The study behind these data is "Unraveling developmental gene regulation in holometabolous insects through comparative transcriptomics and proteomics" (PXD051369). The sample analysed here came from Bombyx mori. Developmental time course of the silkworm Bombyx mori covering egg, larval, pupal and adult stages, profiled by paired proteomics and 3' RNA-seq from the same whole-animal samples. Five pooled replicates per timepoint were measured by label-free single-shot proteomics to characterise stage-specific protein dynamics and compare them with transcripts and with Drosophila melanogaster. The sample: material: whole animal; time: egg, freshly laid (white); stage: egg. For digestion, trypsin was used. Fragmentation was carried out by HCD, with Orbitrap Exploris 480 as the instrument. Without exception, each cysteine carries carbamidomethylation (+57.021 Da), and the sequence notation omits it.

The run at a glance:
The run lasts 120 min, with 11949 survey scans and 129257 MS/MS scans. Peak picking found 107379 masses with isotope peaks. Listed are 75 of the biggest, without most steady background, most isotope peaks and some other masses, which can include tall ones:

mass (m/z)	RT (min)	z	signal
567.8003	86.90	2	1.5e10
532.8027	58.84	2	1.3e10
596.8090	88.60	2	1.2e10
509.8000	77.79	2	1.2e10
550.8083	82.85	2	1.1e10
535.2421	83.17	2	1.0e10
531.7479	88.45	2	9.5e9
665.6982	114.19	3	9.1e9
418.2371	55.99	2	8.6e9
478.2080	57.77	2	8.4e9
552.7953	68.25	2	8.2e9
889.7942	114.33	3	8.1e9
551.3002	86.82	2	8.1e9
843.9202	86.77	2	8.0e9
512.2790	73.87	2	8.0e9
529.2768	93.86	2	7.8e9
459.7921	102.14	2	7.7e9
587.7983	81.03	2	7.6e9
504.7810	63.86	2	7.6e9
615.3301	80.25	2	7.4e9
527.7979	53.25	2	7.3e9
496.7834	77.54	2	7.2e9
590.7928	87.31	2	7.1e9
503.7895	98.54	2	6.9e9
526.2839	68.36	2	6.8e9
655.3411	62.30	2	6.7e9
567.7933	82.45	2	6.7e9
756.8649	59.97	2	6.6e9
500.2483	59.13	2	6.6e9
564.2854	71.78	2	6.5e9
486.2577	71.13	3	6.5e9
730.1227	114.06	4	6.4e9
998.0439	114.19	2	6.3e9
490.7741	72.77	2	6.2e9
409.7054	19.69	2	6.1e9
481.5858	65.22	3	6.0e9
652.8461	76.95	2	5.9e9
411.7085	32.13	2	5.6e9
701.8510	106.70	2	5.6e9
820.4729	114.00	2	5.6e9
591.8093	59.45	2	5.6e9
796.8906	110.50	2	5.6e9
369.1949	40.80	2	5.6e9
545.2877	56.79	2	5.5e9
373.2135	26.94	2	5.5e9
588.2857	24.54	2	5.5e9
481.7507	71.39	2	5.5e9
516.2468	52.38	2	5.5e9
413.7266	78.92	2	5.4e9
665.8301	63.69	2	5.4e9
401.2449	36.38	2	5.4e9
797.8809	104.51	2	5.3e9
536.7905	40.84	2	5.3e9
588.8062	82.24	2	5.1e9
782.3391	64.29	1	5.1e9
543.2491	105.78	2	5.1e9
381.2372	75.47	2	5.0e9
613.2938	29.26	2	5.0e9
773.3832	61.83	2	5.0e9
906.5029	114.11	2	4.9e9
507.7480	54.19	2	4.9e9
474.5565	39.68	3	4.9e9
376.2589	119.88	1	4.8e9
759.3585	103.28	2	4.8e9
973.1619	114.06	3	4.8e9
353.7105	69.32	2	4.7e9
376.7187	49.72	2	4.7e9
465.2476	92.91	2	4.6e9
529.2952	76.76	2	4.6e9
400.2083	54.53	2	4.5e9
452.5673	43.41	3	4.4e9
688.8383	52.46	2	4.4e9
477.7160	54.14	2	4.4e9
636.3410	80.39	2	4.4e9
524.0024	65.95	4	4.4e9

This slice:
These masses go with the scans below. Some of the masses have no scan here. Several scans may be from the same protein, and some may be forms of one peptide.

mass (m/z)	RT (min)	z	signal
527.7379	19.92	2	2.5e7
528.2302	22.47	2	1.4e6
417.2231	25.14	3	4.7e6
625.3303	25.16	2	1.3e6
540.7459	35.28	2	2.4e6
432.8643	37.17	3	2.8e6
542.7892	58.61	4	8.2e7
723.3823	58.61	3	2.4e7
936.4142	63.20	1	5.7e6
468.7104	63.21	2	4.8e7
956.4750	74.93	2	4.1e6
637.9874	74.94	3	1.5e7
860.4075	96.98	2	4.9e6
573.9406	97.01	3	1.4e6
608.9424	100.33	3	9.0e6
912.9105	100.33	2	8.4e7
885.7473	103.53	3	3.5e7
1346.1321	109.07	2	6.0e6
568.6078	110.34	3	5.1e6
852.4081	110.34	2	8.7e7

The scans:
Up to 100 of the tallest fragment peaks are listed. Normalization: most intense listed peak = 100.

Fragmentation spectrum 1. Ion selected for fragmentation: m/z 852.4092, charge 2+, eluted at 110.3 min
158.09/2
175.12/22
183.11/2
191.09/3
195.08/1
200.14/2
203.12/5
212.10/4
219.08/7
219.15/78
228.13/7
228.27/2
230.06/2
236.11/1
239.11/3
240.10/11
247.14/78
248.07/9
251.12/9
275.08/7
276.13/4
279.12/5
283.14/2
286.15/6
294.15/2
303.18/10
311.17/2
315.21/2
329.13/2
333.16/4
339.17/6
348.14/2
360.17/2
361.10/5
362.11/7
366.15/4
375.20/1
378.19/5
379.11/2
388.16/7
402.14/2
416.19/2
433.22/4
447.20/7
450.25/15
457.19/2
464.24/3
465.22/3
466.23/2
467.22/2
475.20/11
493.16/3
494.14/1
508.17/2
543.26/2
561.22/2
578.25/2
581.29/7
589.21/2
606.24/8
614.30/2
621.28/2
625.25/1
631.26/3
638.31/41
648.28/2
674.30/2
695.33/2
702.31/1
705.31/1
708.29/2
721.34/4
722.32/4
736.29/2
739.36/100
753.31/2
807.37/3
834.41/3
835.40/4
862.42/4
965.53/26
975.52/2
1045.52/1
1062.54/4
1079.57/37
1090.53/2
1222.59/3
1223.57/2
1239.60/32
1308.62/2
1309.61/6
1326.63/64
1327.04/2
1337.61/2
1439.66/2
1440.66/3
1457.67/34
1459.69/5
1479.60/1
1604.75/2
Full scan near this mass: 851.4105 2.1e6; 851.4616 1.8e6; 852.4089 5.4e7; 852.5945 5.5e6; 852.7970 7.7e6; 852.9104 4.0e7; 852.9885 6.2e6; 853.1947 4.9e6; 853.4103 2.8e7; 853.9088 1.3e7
Ions assigned: 175.12 [y1 +R] | 303.18 [y2 +Q] | 450.25 [y3 +F] | 581.29 [y4 +M] | 638.31 [y5 +G] | 739.36 [y6 +T] | 965.53 [y8 +LI] | 1079.57 [y9 +N] | 1239.60 [y10 +C] | 1326.63 [y11 +S] | 1457.67 [y12 +M] | 1604.75 [y13 +F] | 247.14 [b2 +VF] | 378.19 [b3 +M] | 465.22 [b4 +S] | 625.25 [b5 +C] | 158.09 [y1-17] | 286.15 [y2-17] | 433.22 [y3-17] | 621.28 [y5-17] | 721.34 [y6-18] | 1062.54 [y9-17] | 1308.62 [y11-18] | 1309.61 [y11-17] | 1439.66 [y12-18] | 1440.66 [y12-17] | 360.17 [b3-18] | 219.15 [a2] | 191.09 [internal-MS-28] | 200.14 [internal-NL-28] | 219.08 [internal-MS] | 228.13 [internal-NL] | 230.06 [internal-SC-18] | 248.07 [internal-SC] | 251.12 [internal-FM-28] | 275.08 [internal-CN] | 276.13 [internal-FQ] | 279.12 [internal-FM] | 348.14 [internal-FMS-18] | 361.10 [internal-MSC-18] | 362.11 [internal-SCN] | 366.15 [internal-FMS] | 379.11 [internal-MSC] | 388.16 [internal-CNL] | 475.20 [internal-SCNL] | 493.16 [internal-MSCN]
Best candidate: VFMSCNLITGMFQR (confidence 0.99)
Protein: Elongation factor 1-gamma (692391, A0A8R2DL95)

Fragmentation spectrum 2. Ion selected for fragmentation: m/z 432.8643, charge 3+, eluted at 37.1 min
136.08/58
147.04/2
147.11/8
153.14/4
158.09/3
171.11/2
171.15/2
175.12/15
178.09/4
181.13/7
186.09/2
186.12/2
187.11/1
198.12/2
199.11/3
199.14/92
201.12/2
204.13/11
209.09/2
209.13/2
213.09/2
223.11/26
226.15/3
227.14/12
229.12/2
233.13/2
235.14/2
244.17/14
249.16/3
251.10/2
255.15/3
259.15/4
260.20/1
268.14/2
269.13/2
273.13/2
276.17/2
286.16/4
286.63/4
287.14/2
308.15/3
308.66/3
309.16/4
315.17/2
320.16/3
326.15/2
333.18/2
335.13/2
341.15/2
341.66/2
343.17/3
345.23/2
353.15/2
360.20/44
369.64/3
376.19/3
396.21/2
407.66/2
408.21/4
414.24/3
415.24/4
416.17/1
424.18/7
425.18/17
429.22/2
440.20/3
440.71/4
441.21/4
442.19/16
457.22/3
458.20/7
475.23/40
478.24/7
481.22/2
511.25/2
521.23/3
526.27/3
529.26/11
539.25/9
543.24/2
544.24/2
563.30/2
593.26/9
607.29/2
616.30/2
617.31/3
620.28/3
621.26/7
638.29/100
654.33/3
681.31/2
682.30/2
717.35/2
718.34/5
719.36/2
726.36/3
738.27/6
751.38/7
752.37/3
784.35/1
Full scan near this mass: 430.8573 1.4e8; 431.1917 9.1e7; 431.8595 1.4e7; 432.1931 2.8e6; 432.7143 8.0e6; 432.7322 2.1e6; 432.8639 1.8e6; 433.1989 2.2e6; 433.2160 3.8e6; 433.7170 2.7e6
Ions assigned: 147.11 [y1 +K] | 244.17 [y2 +P] | 478.24 [y4 +SM[Oxidation]] | 593.26 [y5 +D] | 226.15 [y2-18] | 227.14 [y2-17] | 414.24 [y4-64] | 529.26 [y5-64] | 442.19 [b4-18] | 539.25 [b5-18]
Best candidate: ESKDPFDSM[Oxidation]PK (confidence 0.90)
Protein: Elongation factor 1-gamma (692391, A0A8R2DL95)

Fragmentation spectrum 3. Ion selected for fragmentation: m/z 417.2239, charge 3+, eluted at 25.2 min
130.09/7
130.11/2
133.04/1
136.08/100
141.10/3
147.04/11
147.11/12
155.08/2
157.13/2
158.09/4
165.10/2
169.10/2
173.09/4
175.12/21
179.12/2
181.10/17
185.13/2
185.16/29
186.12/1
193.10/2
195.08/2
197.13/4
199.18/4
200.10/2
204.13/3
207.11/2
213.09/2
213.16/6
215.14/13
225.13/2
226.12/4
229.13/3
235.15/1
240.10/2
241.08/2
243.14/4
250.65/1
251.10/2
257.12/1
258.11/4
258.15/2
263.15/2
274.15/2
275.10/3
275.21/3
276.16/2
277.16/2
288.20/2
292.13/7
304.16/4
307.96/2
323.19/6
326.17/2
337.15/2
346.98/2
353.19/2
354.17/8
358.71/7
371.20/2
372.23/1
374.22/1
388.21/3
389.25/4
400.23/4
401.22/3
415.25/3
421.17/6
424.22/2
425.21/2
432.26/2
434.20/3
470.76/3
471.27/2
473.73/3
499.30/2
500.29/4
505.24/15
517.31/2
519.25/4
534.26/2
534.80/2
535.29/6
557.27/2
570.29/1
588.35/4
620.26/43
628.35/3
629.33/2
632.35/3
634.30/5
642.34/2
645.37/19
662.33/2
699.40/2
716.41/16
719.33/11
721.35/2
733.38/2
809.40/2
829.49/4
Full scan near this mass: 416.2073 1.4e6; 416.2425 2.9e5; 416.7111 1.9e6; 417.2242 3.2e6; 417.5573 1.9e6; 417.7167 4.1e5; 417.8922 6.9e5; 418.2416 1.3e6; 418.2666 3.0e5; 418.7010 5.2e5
Ions assigned: 147.11 [y1 +K] | 275.21 [y2 +K] | 389.25 [y3 +N] | 517.31 [y4 +Q] | 588.35 [y5 +A] | 645.37 [y6 +G] | 323.19 [y6^2+] | 716.41 [y7 +A] | 358.71 [y7^2+] | 829.49 [y8 +L] | 415.25 [y8^2+] | 292.13 [b2 +YQ] | 421.17 [b3 +E] | 534.26 [b4 +L] | 662.33 [b6 +AG] | 130.09 [y1-17] | 372.23 [y3-17] | 499.30 [y4-18] | 500.29 [y4-17] | 250.65 [y4-17^2+] | 628.35 [y6-17] | 470.76 [y9-18^2+] | 534.80 [y10-18^2+] | 535.29 [y10-17^2+] | 275.10 [b2-17] | 157.13 [internal-LA-28] | 185.13 [internal-LA] | 200.10 [internal-AQ] | 240.10 [internal-QE-18] | 257.12 [internal-GAQ] | 258.11 [internal-QE] | 136.08 [Imm-Y]
Best candidate: YQELAGAQNKK (confidence 0.99)
Protein: Elongation factor 1-gamma (692391, A0A8R2DL95)

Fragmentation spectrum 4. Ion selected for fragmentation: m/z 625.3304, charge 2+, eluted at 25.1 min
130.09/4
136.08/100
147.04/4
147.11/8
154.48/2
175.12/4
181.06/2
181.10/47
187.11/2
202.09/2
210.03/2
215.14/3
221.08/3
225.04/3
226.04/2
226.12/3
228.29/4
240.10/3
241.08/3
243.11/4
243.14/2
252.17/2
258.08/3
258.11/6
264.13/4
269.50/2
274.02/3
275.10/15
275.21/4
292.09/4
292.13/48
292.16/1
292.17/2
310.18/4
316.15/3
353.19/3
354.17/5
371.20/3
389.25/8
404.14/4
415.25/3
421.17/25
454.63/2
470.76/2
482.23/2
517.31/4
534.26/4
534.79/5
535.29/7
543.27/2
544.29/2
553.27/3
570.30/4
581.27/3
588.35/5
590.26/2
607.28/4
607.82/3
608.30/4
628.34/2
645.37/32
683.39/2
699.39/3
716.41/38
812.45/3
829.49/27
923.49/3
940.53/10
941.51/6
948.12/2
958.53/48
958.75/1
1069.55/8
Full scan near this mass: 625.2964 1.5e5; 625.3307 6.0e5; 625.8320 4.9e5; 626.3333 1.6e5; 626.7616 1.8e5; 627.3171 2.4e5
The same neutral mass as scan 3, at another charge and at about the same time. Recurring here: that scan's y2, y3, y4, y5, y6, y7, y8 and y8^2+.
Ions assigned: 147.11 [y1 +K] | 275.21 [y2 +K] | 389.25 [y3 +N] | 517.31 [y4 +Q] | 588.35 [y5 +A] | 645.37 [y6 +G] | 716.41 [y7 +A] | 829.49 [y8 +L] | 415.25 [y8^2+] | 958.53 [y9 +E] | 292.13 [b2 +YQ] | 421.17 [b3 +E] | 534.26 [b4 +L] | 130.09 [y1-17] | 628.34 [y6-17] | 699.39 [y7-17] | 941.51 [y9-17] | 534.79 [y10-18^2+] | 535.29 [y10-17^2+] | 275.10 [b2-17] | 404.14 [b3-17] | 264.13 [a2] | 240.10 [internal-QE-18] | 243.11 [internal-QN] | 258.11 [internal-QE] | 136.08 [Imm-Y]
Best candidate: YQELAGAQNKK (confidence 0.99)
Protein: Elongation factor 1-gamma (692391, A0A8R2DL95)

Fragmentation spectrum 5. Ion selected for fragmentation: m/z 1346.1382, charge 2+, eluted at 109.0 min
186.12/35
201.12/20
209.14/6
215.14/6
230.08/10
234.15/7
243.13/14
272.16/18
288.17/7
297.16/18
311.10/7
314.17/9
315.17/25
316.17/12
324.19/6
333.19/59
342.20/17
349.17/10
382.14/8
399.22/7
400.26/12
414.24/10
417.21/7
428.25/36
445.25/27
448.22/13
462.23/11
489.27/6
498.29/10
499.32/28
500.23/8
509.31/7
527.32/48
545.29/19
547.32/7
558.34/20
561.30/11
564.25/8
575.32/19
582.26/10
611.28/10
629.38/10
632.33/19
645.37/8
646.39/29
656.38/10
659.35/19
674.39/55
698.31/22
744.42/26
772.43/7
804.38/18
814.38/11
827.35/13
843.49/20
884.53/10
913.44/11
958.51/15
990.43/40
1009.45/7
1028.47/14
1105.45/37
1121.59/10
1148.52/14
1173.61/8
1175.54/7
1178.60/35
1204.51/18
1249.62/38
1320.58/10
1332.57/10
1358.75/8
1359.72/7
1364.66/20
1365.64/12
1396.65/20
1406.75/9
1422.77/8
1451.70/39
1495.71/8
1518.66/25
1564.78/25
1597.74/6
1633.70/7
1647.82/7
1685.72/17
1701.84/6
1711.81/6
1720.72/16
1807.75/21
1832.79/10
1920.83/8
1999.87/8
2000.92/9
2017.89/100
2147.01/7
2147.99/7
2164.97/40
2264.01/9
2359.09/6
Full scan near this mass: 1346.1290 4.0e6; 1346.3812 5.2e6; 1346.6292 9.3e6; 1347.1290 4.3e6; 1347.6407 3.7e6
Ions assigned: 333.19 [y2 +WK] | 448.22 [y3 +D] | 611.28 [y4 +Y] | 698.31 [y5 +S] | 827.35 [y6 +E] | 990.43 [y7 +Y] | 1105.45 [y8 +D] | 1204.51 [y9 +V] | 1332.57 [y10 +Q] | 1518.66 [y11 +W] | 1633.70 [y12 +D] | 1720.72 [y13 +S] | 1807.75 [y14 +S] | 1920.83 [y15 +L] | 2017.89 [y16 +P] | 1009.45 [y16^2+] | 2164.97 [y17 +F] | 2264.01 [y18 +V] | 186.12 [b2 +GK] | 315.17 [b3 +E] | 428.25 [b4 +L] | 527.32 [b5 +V] | 674.39 [b6 +F] | 884.53 [b8 +PL] | 1173.61 [b11 +SSD] | 1359.72 [b12 +W] | 1701.84 [b15 +QVD] | 2359.09 [b20] | 316.17 [y2-17] | 1999.87 [y16-18] | 297.16 [b3-18] | 509.31 [b5-18] | 656.38 [b6-18] | 400.26 [a4] | 499.32 [a5] | 646.39 [a6] | 201.12 [internal-LS] | 215.14 [internal-EL-28] | 243.13 [internal-EL] | 324.19 [internal-ELV-18] | 342.20 [internal-ELV] | 489.27 [internal-ELVF] | 500.23 [internal-PLSSD]
Best candidate: GKELVFPLSSDWQVDYESYDWK (confidence 0.99)
Protein: Elongation factor 1-gamma (692391, A0A8R2DL95)

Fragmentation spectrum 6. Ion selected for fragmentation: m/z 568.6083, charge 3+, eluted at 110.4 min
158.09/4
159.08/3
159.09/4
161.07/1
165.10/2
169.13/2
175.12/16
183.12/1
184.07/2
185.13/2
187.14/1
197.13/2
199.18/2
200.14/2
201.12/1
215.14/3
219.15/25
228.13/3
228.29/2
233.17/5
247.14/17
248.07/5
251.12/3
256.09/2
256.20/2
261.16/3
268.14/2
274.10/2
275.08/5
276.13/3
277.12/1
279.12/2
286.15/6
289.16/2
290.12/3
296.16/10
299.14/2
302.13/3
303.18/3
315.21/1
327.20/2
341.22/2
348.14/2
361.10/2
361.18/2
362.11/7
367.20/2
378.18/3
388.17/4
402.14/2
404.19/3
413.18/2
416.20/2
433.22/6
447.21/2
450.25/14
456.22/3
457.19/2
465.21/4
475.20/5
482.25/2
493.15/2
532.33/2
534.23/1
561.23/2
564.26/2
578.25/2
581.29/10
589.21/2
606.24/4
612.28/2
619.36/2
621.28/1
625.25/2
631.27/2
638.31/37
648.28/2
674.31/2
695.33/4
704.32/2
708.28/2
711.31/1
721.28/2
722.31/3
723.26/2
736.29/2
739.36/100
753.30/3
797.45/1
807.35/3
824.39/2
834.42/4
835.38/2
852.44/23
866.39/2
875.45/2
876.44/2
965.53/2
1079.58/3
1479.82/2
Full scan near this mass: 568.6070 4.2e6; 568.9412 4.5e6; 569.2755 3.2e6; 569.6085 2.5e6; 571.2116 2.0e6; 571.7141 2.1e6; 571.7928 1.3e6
The same neutral mass as scan 1, in a different charge state and at about the same time. The peaks in common include scan 1's y1, y2, y3, y4, y5, y6, y8 and y9.
Ions assigned: 175.12 [y1 +R] | 303.18 [y2 +Q] | 450.25 [y3 +F] | 581.29 [y4 +M] | 638.31 [y5 +G] | 739.36 [y6 +T] | 852.44 [y7 +I] | 965.53 [y8 +L] | 1079.58 [y9 +N] | 247.14 [b2 +VF] | 378.18 [b3 +M] | 465.21 [b4 +S] | 625.25 [b5 +C] | 158.09 [y1-17] | 286.15 [y2-17] | 433.22 [y3-17] | 564.26 [y4-17] | 447.21 [b4-18] | 721.28 [b6-18] | 219.15 [a2] | 159.08 [internal-TG] | 187.14 [internal-IT-28] | 197.13 [internal-IT-18] | 200.14 [internal-NL-28] | 215.14 [internal-IT] | 228.13 [internal-NL] | 248.07 [internal-SC] | 251.12 [internal-FM-28] | 275.08 [internal-CN] | 276.13 [internal-FQ] | 279.12 [internal-FM] | 290.12 [internal-TGM] | 341.22 [internal-NLI] | 362.11 [internal-SCN] | 388.17 [internal-CNL] | 475.20 [internal-SCNL] | 493.15 [internal-MSCN]
Best candidate: VFMSCNLITGMFQR (confidence 0.99)
Protein: Elongation factor 1-gamma (692391, A0A8R2DL95)

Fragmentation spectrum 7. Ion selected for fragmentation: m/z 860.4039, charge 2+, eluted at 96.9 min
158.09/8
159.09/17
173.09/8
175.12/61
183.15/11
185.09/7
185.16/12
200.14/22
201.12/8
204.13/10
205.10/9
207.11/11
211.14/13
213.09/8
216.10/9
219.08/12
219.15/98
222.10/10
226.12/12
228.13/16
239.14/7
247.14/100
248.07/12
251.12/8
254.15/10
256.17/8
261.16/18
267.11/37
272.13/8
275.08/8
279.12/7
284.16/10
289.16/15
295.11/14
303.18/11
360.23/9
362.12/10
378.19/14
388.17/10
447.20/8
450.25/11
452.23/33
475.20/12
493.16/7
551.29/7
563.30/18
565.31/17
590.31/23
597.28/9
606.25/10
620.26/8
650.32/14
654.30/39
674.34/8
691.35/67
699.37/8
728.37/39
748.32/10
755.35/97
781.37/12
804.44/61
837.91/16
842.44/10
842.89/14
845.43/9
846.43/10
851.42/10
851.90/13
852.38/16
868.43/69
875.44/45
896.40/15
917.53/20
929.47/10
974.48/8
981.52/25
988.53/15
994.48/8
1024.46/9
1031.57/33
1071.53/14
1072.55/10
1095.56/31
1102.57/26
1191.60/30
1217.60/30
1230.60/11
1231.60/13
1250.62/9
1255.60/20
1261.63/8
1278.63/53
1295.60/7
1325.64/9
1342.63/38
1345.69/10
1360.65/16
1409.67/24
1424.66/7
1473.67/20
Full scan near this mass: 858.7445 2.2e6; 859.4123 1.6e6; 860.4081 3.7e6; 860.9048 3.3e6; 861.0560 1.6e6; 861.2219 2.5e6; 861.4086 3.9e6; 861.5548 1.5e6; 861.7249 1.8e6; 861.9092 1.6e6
Against scan 1, this peptide measures about 15.99 Da heavier. Recurring here: that scan's b2, b3, y1, y2 and y3. Shifted by that mass: that scan's y4 to 597.28, y5 to 654.30, y6 to 755.35, y8 to 981.52, y9 to 1095.56.
Ions assigned: 175.12 [y1 +R] | 303.18 [y2 +Q] | 450.25 [y3 +F] | 597.28 [y4 +M[Oxidation]] | 654.30 [y5 +G] | 755.35 [y6 +T] | 868.43 [y7 +I] | 981.52 [y8 +L] | 1095.56 [y9 +N] | 1255.60 [y10 +C] | 1342.63 [y11 +S] | 1473.67 [y12 +M] | 247.14 [b2 +VF] | 378.19 [b3 +M] | 852.38 [b7] | 158.09 [y1-17] | 590.31 [y5-64] | 691.35 [y6-64] | 804.44 [y7-64] | 917.53 [y8-64] | 1031.57 [y9-64] | 1191.60 [y10-64] | 1278.63 [y11-64] | 1409.67 [y12-64] | 447.20 [b4-18] | 219.15 [a2] | 851.90 [parent-17^2+] | 388.17 [internal-CNL] | 493.16 [internal-MSCN]
Best candidate: VFMSCNLITGM[Oxidation]FQR (confidence 0.99)
Protein: Elongation factor 1-gamma (692391, A0A8R2DL95)

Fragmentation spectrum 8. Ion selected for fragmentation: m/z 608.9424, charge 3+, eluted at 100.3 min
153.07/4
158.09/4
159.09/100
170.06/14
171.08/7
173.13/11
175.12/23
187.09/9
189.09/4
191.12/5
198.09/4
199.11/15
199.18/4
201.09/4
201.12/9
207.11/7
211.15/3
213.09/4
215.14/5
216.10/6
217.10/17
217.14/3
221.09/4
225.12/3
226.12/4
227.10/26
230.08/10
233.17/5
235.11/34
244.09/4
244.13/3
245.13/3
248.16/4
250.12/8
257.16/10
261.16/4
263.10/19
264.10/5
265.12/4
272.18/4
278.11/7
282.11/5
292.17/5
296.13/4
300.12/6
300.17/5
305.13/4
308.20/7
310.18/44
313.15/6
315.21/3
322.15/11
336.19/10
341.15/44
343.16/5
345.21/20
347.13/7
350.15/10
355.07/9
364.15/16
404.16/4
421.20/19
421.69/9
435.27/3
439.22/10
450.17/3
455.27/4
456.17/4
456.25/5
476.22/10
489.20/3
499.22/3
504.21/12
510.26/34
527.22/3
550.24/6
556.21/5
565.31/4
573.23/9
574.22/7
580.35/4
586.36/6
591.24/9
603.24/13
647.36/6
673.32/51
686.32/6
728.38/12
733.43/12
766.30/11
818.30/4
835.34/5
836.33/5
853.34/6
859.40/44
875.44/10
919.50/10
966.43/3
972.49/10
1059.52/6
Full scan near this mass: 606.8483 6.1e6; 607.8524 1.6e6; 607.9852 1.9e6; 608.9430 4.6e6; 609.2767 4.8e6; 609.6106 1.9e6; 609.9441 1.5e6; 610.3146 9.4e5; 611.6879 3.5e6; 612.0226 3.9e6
Ions assigned: 310.18 [y2 +YK] | 439.22 [y3 +E] | 510.26 [y4 +A] | 673.32 [y5 +Y] | 859.40 [y6 +W] | 972.49 [y7 +I] | 1059.52 [y8 +S] | 263.10 [b2 +FD] | 489.20 [b4 +PE] | 603.24 [b5 +N] | 766.30 [b6 +Y] | 853.34 [b7 +S] | 966.43 [b8 +I] | 292.17 [y2-18] | 421.20 [y3-18] | 421.69 [y6-17^2+] | 235.11 [a2] | 173.13 [internal-SI-28] | 199.11 [internal-PE-28] | 201.09 [internal-AE] | 201.12 [internal-SI] | 213.09 [internal-DP] | 216.10 [internal-EN-28] | 227.10 [internal-PE] | 244.09 [internal-EN] | 250.12 [internal-NY-28] | 272.18 [internal-IW-28] | 278.11 [internal-NY] | 300.17 [internal-IW] | 341.15 [internal-PEN] | 350.15 [internal-WY] | 364.15 [internal-YAE] | 456.17 [internal-DPEN] | 504.21 [internal-PENY] | 527.22 [internal-YAEY] | 159.09 [Imm-W]
Best candidate: FDPENYSIWYAEYK (confidence 0.99)
Protein: Elongation factor 1-gamma (692391, A0A8R2DL95)

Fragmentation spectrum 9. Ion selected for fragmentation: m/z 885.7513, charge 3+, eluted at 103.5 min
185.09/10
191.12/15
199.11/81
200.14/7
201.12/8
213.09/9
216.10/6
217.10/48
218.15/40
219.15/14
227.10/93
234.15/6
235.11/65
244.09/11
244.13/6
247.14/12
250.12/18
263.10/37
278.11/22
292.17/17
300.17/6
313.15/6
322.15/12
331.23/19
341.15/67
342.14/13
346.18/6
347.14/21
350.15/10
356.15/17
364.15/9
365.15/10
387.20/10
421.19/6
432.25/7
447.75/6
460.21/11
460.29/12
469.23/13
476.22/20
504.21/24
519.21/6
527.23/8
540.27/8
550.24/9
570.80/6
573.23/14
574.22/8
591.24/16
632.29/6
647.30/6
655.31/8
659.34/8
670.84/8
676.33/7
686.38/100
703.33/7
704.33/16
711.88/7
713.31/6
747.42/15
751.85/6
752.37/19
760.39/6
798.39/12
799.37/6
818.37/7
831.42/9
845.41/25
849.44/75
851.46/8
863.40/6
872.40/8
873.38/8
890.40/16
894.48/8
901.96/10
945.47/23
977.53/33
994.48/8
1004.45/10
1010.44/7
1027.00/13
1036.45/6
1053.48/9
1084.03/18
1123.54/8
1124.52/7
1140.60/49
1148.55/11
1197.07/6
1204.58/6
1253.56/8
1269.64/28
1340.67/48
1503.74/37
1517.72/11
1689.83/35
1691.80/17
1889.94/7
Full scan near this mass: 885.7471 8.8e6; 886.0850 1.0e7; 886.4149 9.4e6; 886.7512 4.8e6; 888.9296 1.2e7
Compared with scan 8, the neutral mass is about 830.43 Da heavier. Recurring here: that scan's b2. Shifted by that mass: that scan's y2 to 1140.60 (y9 here), y3 to 1269.64 (y10 here), y4 to 1340.67 (y11 here), y5 to 1503.74 (y12 here), y6 to 1689.83 (y13 here).
Ions assigned: 218.15 [y2 +AK] | 331.23 [y3 +L] | 686.38 [y6 +PEE] | 849.44 [y7 +Y] | 977.53 [y8 +K] | 1140.60 [y9 +Y] | 570.80 [y9^2+] | 1269.64 [y10 +E] | 1340.67 [y11 +A] | 670.84 [y11^2+] | 1503.74 [y12 +Y] | 752.37 [y12^2+] | 1689.83 [y13 +W] | 845.41 [y13^2+] | 901.96 [y14^2+ +I] | 1889.94 [y15 +S] | 945.47 [y15^2+] | 1027.00 [y16^2+ +Y] | 1084.03 [y17^2+ +N] | 1148.55 [y18^2+ +E] | 1197.07 [y19^2+ +P] | 798.39 [y19^3+] | 263.10 [b2 +FD] | 200.14 [y2-18] | 201.12 [y2-17] | 831.42 [y7-18] | 342.14 [b3-18] | 235.11 [a2] | 185.09 [internal-DP-28] | 199.11 [internal-PE-28] | 213.09 [internal-DP] | 216.10 [internal-EN-28] | 227.10 [internal-PE] | 244.09 [internal-EN] | 250.12 [internal-NY-28] | 278.11 [internal-NY] | 292.17 [internal-YK] | 300.17 [internal-IW] | 322.15 [internal-WY-28] | 341.15 [internal-PEN] | 347.14 [internal-NYS-18] | 350.15 [internal-WY] | 356.15 [internal-PEE] | 365.15 [internal-NYS] | 387.20 [internal-SIW] | 421.19 [internal-WYA] | 469.23 [internal-PEEL] | 504.21 [internal-PENY] | 519.21 [internal-YPEE] | 540.27 [internal-PEELA] | 591.24 [internal-PENYS] | 704.33 [internal-PENYSI]
Best candidate: FDPENYSIWYAEYKYPEELAK (confidence 0.99)
Protein: Elongation factor 1-gamma (692391, A0A8R2DL95)

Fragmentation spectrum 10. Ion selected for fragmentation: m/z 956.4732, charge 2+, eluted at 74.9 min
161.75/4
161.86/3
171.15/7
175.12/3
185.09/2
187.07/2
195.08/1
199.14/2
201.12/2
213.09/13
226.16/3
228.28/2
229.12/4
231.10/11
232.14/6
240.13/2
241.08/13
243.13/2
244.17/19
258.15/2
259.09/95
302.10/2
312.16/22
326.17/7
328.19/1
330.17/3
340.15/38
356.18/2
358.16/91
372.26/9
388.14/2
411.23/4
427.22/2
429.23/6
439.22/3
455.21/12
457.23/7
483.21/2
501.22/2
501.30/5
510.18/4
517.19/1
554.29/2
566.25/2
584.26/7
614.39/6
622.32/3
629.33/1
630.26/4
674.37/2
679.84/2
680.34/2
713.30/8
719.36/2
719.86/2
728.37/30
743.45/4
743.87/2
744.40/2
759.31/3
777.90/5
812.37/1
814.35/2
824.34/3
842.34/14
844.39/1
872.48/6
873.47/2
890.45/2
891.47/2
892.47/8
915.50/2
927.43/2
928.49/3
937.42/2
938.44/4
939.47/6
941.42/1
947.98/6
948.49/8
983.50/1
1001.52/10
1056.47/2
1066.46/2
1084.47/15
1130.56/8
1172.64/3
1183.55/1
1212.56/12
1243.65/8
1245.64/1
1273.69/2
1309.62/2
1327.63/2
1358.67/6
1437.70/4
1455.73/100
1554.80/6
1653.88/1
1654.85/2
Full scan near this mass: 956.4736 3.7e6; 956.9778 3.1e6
Ions assigned: 244.17 [y2 +PK] | 372.26 [y3 +K] | 501.30 [y4 +E] | 614.39 [y5 +L] | 872.48 [y7 +EE] | 1001.52 [y8 +E] | 1130.56 [y9 +E] | 1243.65 [y10 +L] | 622.32 [y10^2+] | 1358.67 [y11 +D] | 679.84 [y11^2+] | 1455.73 [y12 +P] | 728.37 [y12^2+] | 1554.80 [y13 +V] | 777.90 [y13^2+] | 259.09 [b2 +EE] | 358.16 [b3 +V] | 457.23 [b4 +V] | 554.29 [b5 +P] | 226.16 [y2-18] | 983.50 [y8-18] | 1437.70 [y12-18] | 719.36 [y12-18^2+] | 719.86 [y12-17^2+] | 241.08 [b2-18] | 340.15 [b3-18] | 439.22 [b4-18] | 231.10 [a2] | 330.17 [a3] | 429.23 [a4] | 171.15 [internal-VV-28] | 185.09 [internal-PD-28] | 199.14 [internal-VV] | 201.12 [internal-EV-28] | 213.09 [internal-PD] | 229.12 [internal-EV] | 240.13 [internal-EK-18] | 243.13 [internal-LE] | 258.15 [internal-EK] | 312.16 [internal-VPD] | 326.17 [internal-PDL] | 328.19 [internal-EVV] | 388.14 [internal-EEE] | 411.23 [internal-VVPD] | 455.21 [internal-PDLE] | 501.22 [internal-LEEE] | 584.26 [internal-PDLEE] | 713.30 [internal-PDLEEE] | 680.34 [y11^2+ 13C]
Best candidate: EEVVPDLEEEELEKPK (confidence 0.99)
Protein: Elongation factor 1-gamma (692391, A0A8R2DL95)

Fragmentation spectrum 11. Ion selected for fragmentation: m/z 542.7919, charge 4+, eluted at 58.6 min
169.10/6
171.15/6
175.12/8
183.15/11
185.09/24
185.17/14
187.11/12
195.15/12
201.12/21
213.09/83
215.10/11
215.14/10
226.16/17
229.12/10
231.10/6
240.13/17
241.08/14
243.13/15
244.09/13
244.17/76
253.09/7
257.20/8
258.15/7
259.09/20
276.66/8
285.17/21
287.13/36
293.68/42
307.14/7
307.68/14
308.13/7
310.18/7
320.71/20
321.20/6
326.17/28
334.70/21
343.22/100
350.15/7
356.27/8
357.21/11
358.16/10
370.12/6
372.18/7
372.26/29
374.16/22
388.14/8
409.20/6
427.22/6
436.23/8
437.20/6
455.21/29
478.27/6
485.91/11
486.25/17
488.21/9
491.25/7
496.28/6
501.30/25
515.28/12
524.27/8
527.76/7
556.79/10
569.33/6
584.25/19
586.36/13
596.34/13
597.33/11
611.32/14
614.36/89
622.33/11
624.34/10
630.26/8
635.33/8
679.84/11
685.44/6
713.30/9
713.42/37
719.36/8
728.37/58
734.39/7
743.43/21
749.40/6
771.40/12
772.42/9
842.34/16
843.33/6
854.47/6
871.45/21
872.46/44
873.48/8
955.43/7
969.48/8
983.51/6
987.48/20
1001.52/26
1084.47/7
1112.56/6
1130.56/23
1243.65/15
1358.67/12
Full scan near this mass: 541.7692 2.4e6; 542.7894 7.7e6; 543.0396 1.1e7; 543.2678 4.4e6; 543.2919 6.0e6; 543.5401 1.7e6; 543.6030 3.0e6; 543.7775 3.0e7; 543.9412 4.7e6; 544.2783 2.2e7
Relative to scan 10, this peptide measures about 256.21 Da heavier. Shared peaks include scan 10's y4, y8, y9, y10, y10^2+, y11, y11^2+ and y12^2+. Shifted by that mass: scan 10's b3 to 614.36 (b5 here), b4 to 713.42 (b6 here).
Ions assigned: 244.17 [y2 +PK] | 372.26 [y3 +K] | 501.30 [y4 +E] | 743.43 [y6 +EL] | 1001.52 [y8 +EE] | 1130.56 [y9 +E] | 1243.65 [y10 +L] | 622.33 [y10^2+] | 1358.67 [y11 +D] | 679.84 [y11^2+] | 728.37 [y12^2+ +P] | 485.91 [y12^3+] | 257.20 [b2 +KK] | 515.28 [b4 +EE] | 258.15 [b4^2+] | 614.36 [b5 +V] | 307.68 [b5^2+] | 713.42 [b6 +V] | 357.21 [b6^2+] | 226.16 [y2-18] | 854.47 [y7-18] | 983.51 [y8-18] | 719.36 [y12-18^2+] | 596.34 [b5-18] | 597.33 [b5-17] | 586.36 [a5] | 326.17 [internal-PDL] | 358.16 [internal-EEV] | 370.12 [internal-EEE-18] | 372.18 [internal-LEE] | 388.14 [internal-EEE] | 455.21 [internal-PDLE] | 713.30 [internal-PDLEEE] | 486.25 [y12^3+ 13C]
Best candidate: KKEEVVPDLEEEELEKPK (confidence 0.90)
Protein: Elongation factor 1-gamma (692391, A0A8R2DL95)
Apparently also in the isolation window: VDTFQSVYK (2+, m/z 543.78): 215.10 [b2] | 310.18 [y2] | 496.28 [y4] | 624.34 [y5] | 771.40 [y6] | 987.48 [y8]

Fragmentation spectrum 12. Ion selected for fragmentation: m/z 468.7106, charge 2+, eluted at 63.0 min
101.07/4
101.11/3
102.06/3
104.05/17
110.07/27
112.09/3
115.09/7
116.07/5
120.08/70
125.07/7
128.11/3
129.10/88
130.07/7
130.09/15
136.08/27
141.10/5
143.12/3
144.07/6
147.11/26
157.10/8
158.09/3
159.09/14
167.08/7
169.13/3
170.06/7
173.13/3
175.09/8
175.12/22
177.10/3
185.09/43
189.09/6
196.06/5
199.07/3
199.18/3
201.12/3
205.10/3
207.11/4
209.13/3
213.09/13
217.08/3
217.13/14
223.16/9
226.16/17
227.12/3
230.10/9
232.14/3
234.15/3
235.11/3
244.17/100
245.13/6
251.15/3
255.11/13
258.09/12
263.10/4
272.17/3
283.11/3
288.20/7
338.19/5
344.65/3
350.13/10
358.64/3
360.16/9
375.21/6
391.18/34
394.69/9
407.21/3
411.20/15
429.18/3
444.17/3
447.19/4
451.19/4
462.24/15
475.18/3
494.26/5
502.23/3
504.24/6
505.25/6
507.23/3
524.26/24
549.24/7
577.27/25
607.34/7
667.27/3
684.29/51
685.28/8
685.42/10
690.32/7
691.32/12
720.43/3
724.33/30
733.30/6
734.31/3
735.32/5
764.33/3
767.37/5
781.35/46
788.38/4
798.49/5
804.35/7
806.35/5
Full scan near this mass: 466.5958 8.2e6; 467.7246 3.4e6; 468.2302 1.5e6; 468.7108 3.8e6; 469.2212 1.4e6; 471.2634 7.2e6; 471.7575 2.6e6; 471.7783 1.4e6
Ions assigned: 147.11 [y1 +K] | 244.17 [y2 +P] | 375.21 [y3 +M] | 462.24 [y4 +S] | 577.27 [y5 +D] | 724.33 [y6 +F] | 411.20 [y7^2+ +P] | 213.09 [b2 +DP] | 360.16 [b3 +F] | 475.18 [b4 +D] | 129.10 [y1-18] | 130.09 [y1-17] | 226.16 [y2-18] | 185.09 [a2] | 447.19 [a4] | 350.13 [internal-FDS] | 101.11 [Imm-K] | 104.05 [Imm-M] | 120.08 [Imm-F]
Best candidate: DPFDSMPK (confidence 0.99)
Protein: Elongation factor 1-gamma (692391, A0A8R2DL95)

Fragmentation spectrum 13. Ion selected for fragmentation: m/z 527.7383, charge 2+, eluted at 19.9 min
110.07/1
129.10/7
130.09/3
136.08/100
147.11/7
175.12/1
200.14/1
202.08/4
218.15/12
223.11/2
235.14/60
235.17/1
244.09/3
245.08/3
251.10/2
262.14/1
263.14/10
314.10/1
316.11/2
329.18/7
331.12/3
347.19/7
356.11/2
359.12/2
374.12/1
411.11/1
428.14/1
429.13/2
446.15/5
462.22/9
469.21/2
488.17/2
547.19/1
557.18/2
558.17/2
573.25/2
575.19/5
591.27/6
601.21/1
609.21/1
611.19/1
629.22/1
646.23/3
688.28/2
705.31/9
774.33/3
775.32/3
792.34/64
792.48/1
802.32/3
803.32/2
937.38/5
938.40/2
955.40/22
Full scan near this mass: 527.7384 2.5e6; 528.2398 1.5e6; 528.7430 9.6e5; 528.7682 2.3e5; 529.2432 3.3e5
Ions assigned: 147.11 [y1 +K] | 218.15 [y2 +A] | 347.19 [y3 +E] | 462.22 [y4 +D] | 591.27 [y5 +E] | 705.31 [y6 +N] | 792.34 [y7 +S] | 955.40 [y8 +Y] | 263.14 [b2 +VY] | 129.10 [y1-18] | 130.09 [y1-17] | 200.14 [y2-18] | 329.18 [y3-18] | 573.25 [y5-18] | 688.28 [y6-17] | 774.33 [y7-18] | 775.32 [y7-17] | 937.38 [y8-18] | 235.14 [a2] | 202.08 [internal-SN] | 223.11 [internal-YS-28] | 244.09 [internal-NE] | 245.08 [internal-ED] | 251.10 [internal-YS] | 316.11 [internal-DEA] | 331.12 [internal-SNE] | 356.11 [internal-EDE-18] | 359.12 [internal-NED] | 374.12 [internal-EDE] | 446.15 [internal-SNED] | 488.17 [internal-NEDE] | 136.08 [Imm-Y]
Best candidate: VYSNEDEAK (confidence 0.99)
Protein: Elongation factor 1-gamma (692391, A0A8R2DL95)

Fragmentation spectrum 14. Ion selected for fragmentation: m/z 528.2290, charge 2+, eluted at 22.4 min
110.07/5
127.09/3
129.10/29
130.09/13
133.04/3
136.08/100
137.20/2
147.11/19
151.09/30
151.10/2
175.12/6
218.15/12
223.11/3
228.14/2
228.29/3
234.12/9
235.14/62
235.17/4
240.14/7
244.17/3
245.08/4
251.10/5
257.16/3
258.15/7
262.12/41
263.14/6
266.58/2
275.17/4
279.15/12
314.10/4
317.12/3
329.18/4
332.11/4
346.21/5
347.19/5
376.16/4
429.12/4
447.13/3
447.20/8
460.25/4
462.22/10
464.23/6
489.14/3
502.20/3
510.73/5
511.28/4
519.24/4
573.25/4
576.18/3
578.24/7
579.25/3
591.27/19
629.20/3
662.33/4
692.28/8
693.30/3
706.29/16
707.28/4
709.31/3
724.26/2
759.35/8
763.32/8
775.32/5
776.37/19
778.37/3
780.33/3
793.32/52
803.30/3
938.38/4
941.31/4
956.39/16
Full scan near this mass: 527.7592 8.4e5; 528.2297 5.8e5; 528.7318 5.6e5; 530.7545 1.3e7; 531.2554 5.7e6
Against scan 13, this peptide measures about 0.98 Da heavier. The peaks in common include scan 13's b2, y1, y2, y3, y4 and y5. Shifted by that mass: scan 13's y6 to 706.29, y7 to 793.32, y8 to 956.39.
Ions assigned: 147.11 [y1 +K] | 218.15 [y2 +A] | 347.19 [y3 +E] | 462.22 [y4 +D] | 591.27 [y5 +E] | 706.29 [y6 +N[Deamidated]] | 793.32 [y7 +S] | 956.39 [y8 +Y] | 263.14 [b2 +VY] | 129.10 [y1-18] | 130.09 [y1-17] | 329.18 [y3-18] | 573.25 [y5-18] | 775.32 [y7-18] | 938.38 [y8-18] | 235.14 [a2] | 223.11 [internal-YS-28] | 245.08 [internal-N[Deamidated]E] | 251.10 [internal-YS] | 314.10 [internal-SN[Deamidated]E-18] | 332.11 [internal-SN[Deamidated]E] | 136.08 [Imm-Y]
Best candidate: VYSN[Deamidated]EDEAK (confidence 0.99)
Protein: Elongation factor 1-gamma (692391, A0A8R2DL95)

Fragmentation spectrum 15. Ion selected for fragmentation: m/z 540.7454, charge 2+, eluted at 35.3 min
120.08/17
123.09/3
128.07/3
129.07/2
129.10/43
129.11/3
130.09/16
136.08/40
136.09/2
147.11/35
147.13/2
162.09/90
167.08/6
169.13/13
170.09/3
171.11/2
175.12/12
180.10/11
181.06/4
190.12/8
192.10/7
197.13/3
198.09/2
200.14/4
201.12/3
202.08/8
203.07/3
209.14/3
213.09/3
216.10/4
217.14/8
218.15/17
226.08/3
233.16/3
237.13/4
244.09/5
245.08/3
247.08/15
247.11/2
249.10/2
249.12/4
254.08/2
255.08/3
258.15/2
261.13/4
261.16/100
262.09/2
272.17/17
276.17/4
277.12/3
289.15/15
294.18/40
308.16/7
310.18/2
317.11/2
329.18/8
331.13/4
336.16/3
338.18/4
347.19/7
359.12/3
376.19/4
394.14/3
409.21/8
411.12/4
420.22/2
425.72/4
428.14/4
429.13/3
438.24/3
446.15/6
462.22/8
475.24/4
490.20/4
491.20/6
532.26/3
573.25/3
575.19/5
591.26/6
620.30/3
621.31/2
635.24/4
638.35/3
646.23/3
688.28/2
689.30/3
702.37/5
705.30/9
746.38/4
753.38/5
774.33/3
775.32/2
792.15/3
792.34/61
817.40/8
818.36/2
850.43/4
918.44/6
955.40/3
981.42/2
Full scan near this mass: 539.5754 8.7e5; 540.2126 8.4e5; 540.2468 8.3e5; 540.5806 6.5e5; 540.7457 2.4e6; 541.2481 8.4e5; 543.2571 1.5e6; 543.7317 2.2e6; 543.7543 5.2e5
Relative to scan 13, this peptide measures about 26.01 Da heavier. Recurring here: that scan's y1, y2, y3, y4, y5, y6, y7 and y8. Moved by the same mass: scan 13's b2 to 289.15.
Ions assigned: 147.11 [y1 +K] | 218.15 [y2 +A] | 347.19 [y3 +E] | 462.22 [y4 +D] | 591.26 [y5 +E] | 705.30 [y6 +N] | 792.34 [y7 +S] | 955.40 [y8 +Y] | 289.15 [b2 +[Delta:H(2)C(2)]-VY] | 376.19 [b3 +S] | 129.10 [y1-18] | 130.09 [y1-17] | 200.14 [y2-18] | 201.12 [y2-17] | 329.18 [y3-18] | 573.25 [y5-18] | 688.28 [y6-17] | 774.33 [y7-18] | 775.32 [y7-17] | 261.16 [a2] | 331.13 [internal-SNE] | 359.12 [internal-NED] | 446.15 [internal-SNED] | 136.08 [Imm-Y]
Best candidate: [Delta:H(2)C(2)]-VYSNEDEAK (confidence 0.85)
Protein: Elongation factor 1-gamma (692391, A0A8R2DL95)

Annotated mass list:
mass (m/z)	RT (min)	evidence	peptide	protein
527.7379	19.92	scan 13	VYSNEDEAK	Elongation factor 1-gamma (A0A8R2DL95)
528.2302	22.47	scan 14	VYSN[Deamidated]EDEAK	Elongation factor 1-gamma (A0A8R2DL95)
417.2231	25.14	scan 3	YQELAGAQNKK	Elongation factor 1-gamma (A0A8R2DL95)
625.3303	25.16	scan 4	YQELAGAQNKK	Elongation factor 1-gamma (A0A8R2DL95)
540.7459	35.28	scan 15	[Delta:H(2)C(2)]-VYSNEDEAK	Elongation factor 1-gamma (A0A8R2DL95)
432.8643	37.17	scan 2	ESKDPFDSM[Oxidation]PK	Elongation factor 1-gamma (A0A8R2DL95)
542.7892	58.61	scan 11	KKEEVVPDLEEEELEKPK	Elongation factor 1-gamma (A0A8R2DL95)
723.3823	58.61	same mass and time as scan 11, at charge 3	KKEEVVPDLEEEELEKPK	Elongation factor 1-gamma (A0A8R2DL95)
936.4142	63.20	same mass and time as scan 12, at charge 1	DPFDSMPK	Elongation factor 1-gamma (A0A8R2DL95)
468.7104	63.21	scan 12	DPFDSMPK	Elongation factor 1-gamma (A0A8R2DL95)
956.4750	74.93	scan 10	EEVVPDLEEEELEKPK	Elongation factor 1-gamma (A0A8R2DL95)
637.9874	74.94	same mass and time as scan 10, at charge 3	EEVVPDLEEEELEKPK	Elongation factor 1-gamma (A0A8R2DL95)
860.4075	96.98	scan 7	VFMSCNLITGM[Oxidation]FQR	Elongation factor 1-gamma (A0A8R2DL95)
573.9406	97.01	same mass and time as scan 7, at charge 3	VFMSCNLITGM[Oxidation]FQR	Elongation factor 1-gamma (A0A8R2DL95)
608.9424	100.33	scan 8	FDPENYSIWYAEYK	Elongation factor 1-gamma (A0A8R2DL95)
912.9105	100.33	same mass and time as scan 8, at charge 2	FDPENYSIWYAEYK	Elongation factor 1-gamma (A0A8R2DL95)
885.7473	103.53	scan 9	FDPENYSIWYAEYKYPEELAK	Elongation factor 1-gamma (A0A8R2DL95)
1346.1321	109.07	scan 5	GKELVFPLSSDWQVDYESYDWK	Elongation factor 1-gamma (A0A8R2DL95)
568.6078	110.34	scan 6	VFMSCNLITGMFQR	Elongation factor 1-gamma (A0A8R2DL95)
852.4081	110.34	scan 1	VFMSCNLITGMFQR	Elongation factor 1-gamma (A0A8R2DL95)

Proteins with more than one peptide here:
- Scans 1, 2, 3, 4, 5, 6, 7, 8, 9, 10, 11, 12, 13, 14 and 15: 10 peptides of Elongation factor 1-gamma (692391, A0A8R2DL95). These scans cover residues 264-274, 290-318, 329-337, 346-380 and 411-432 of its 468 residues.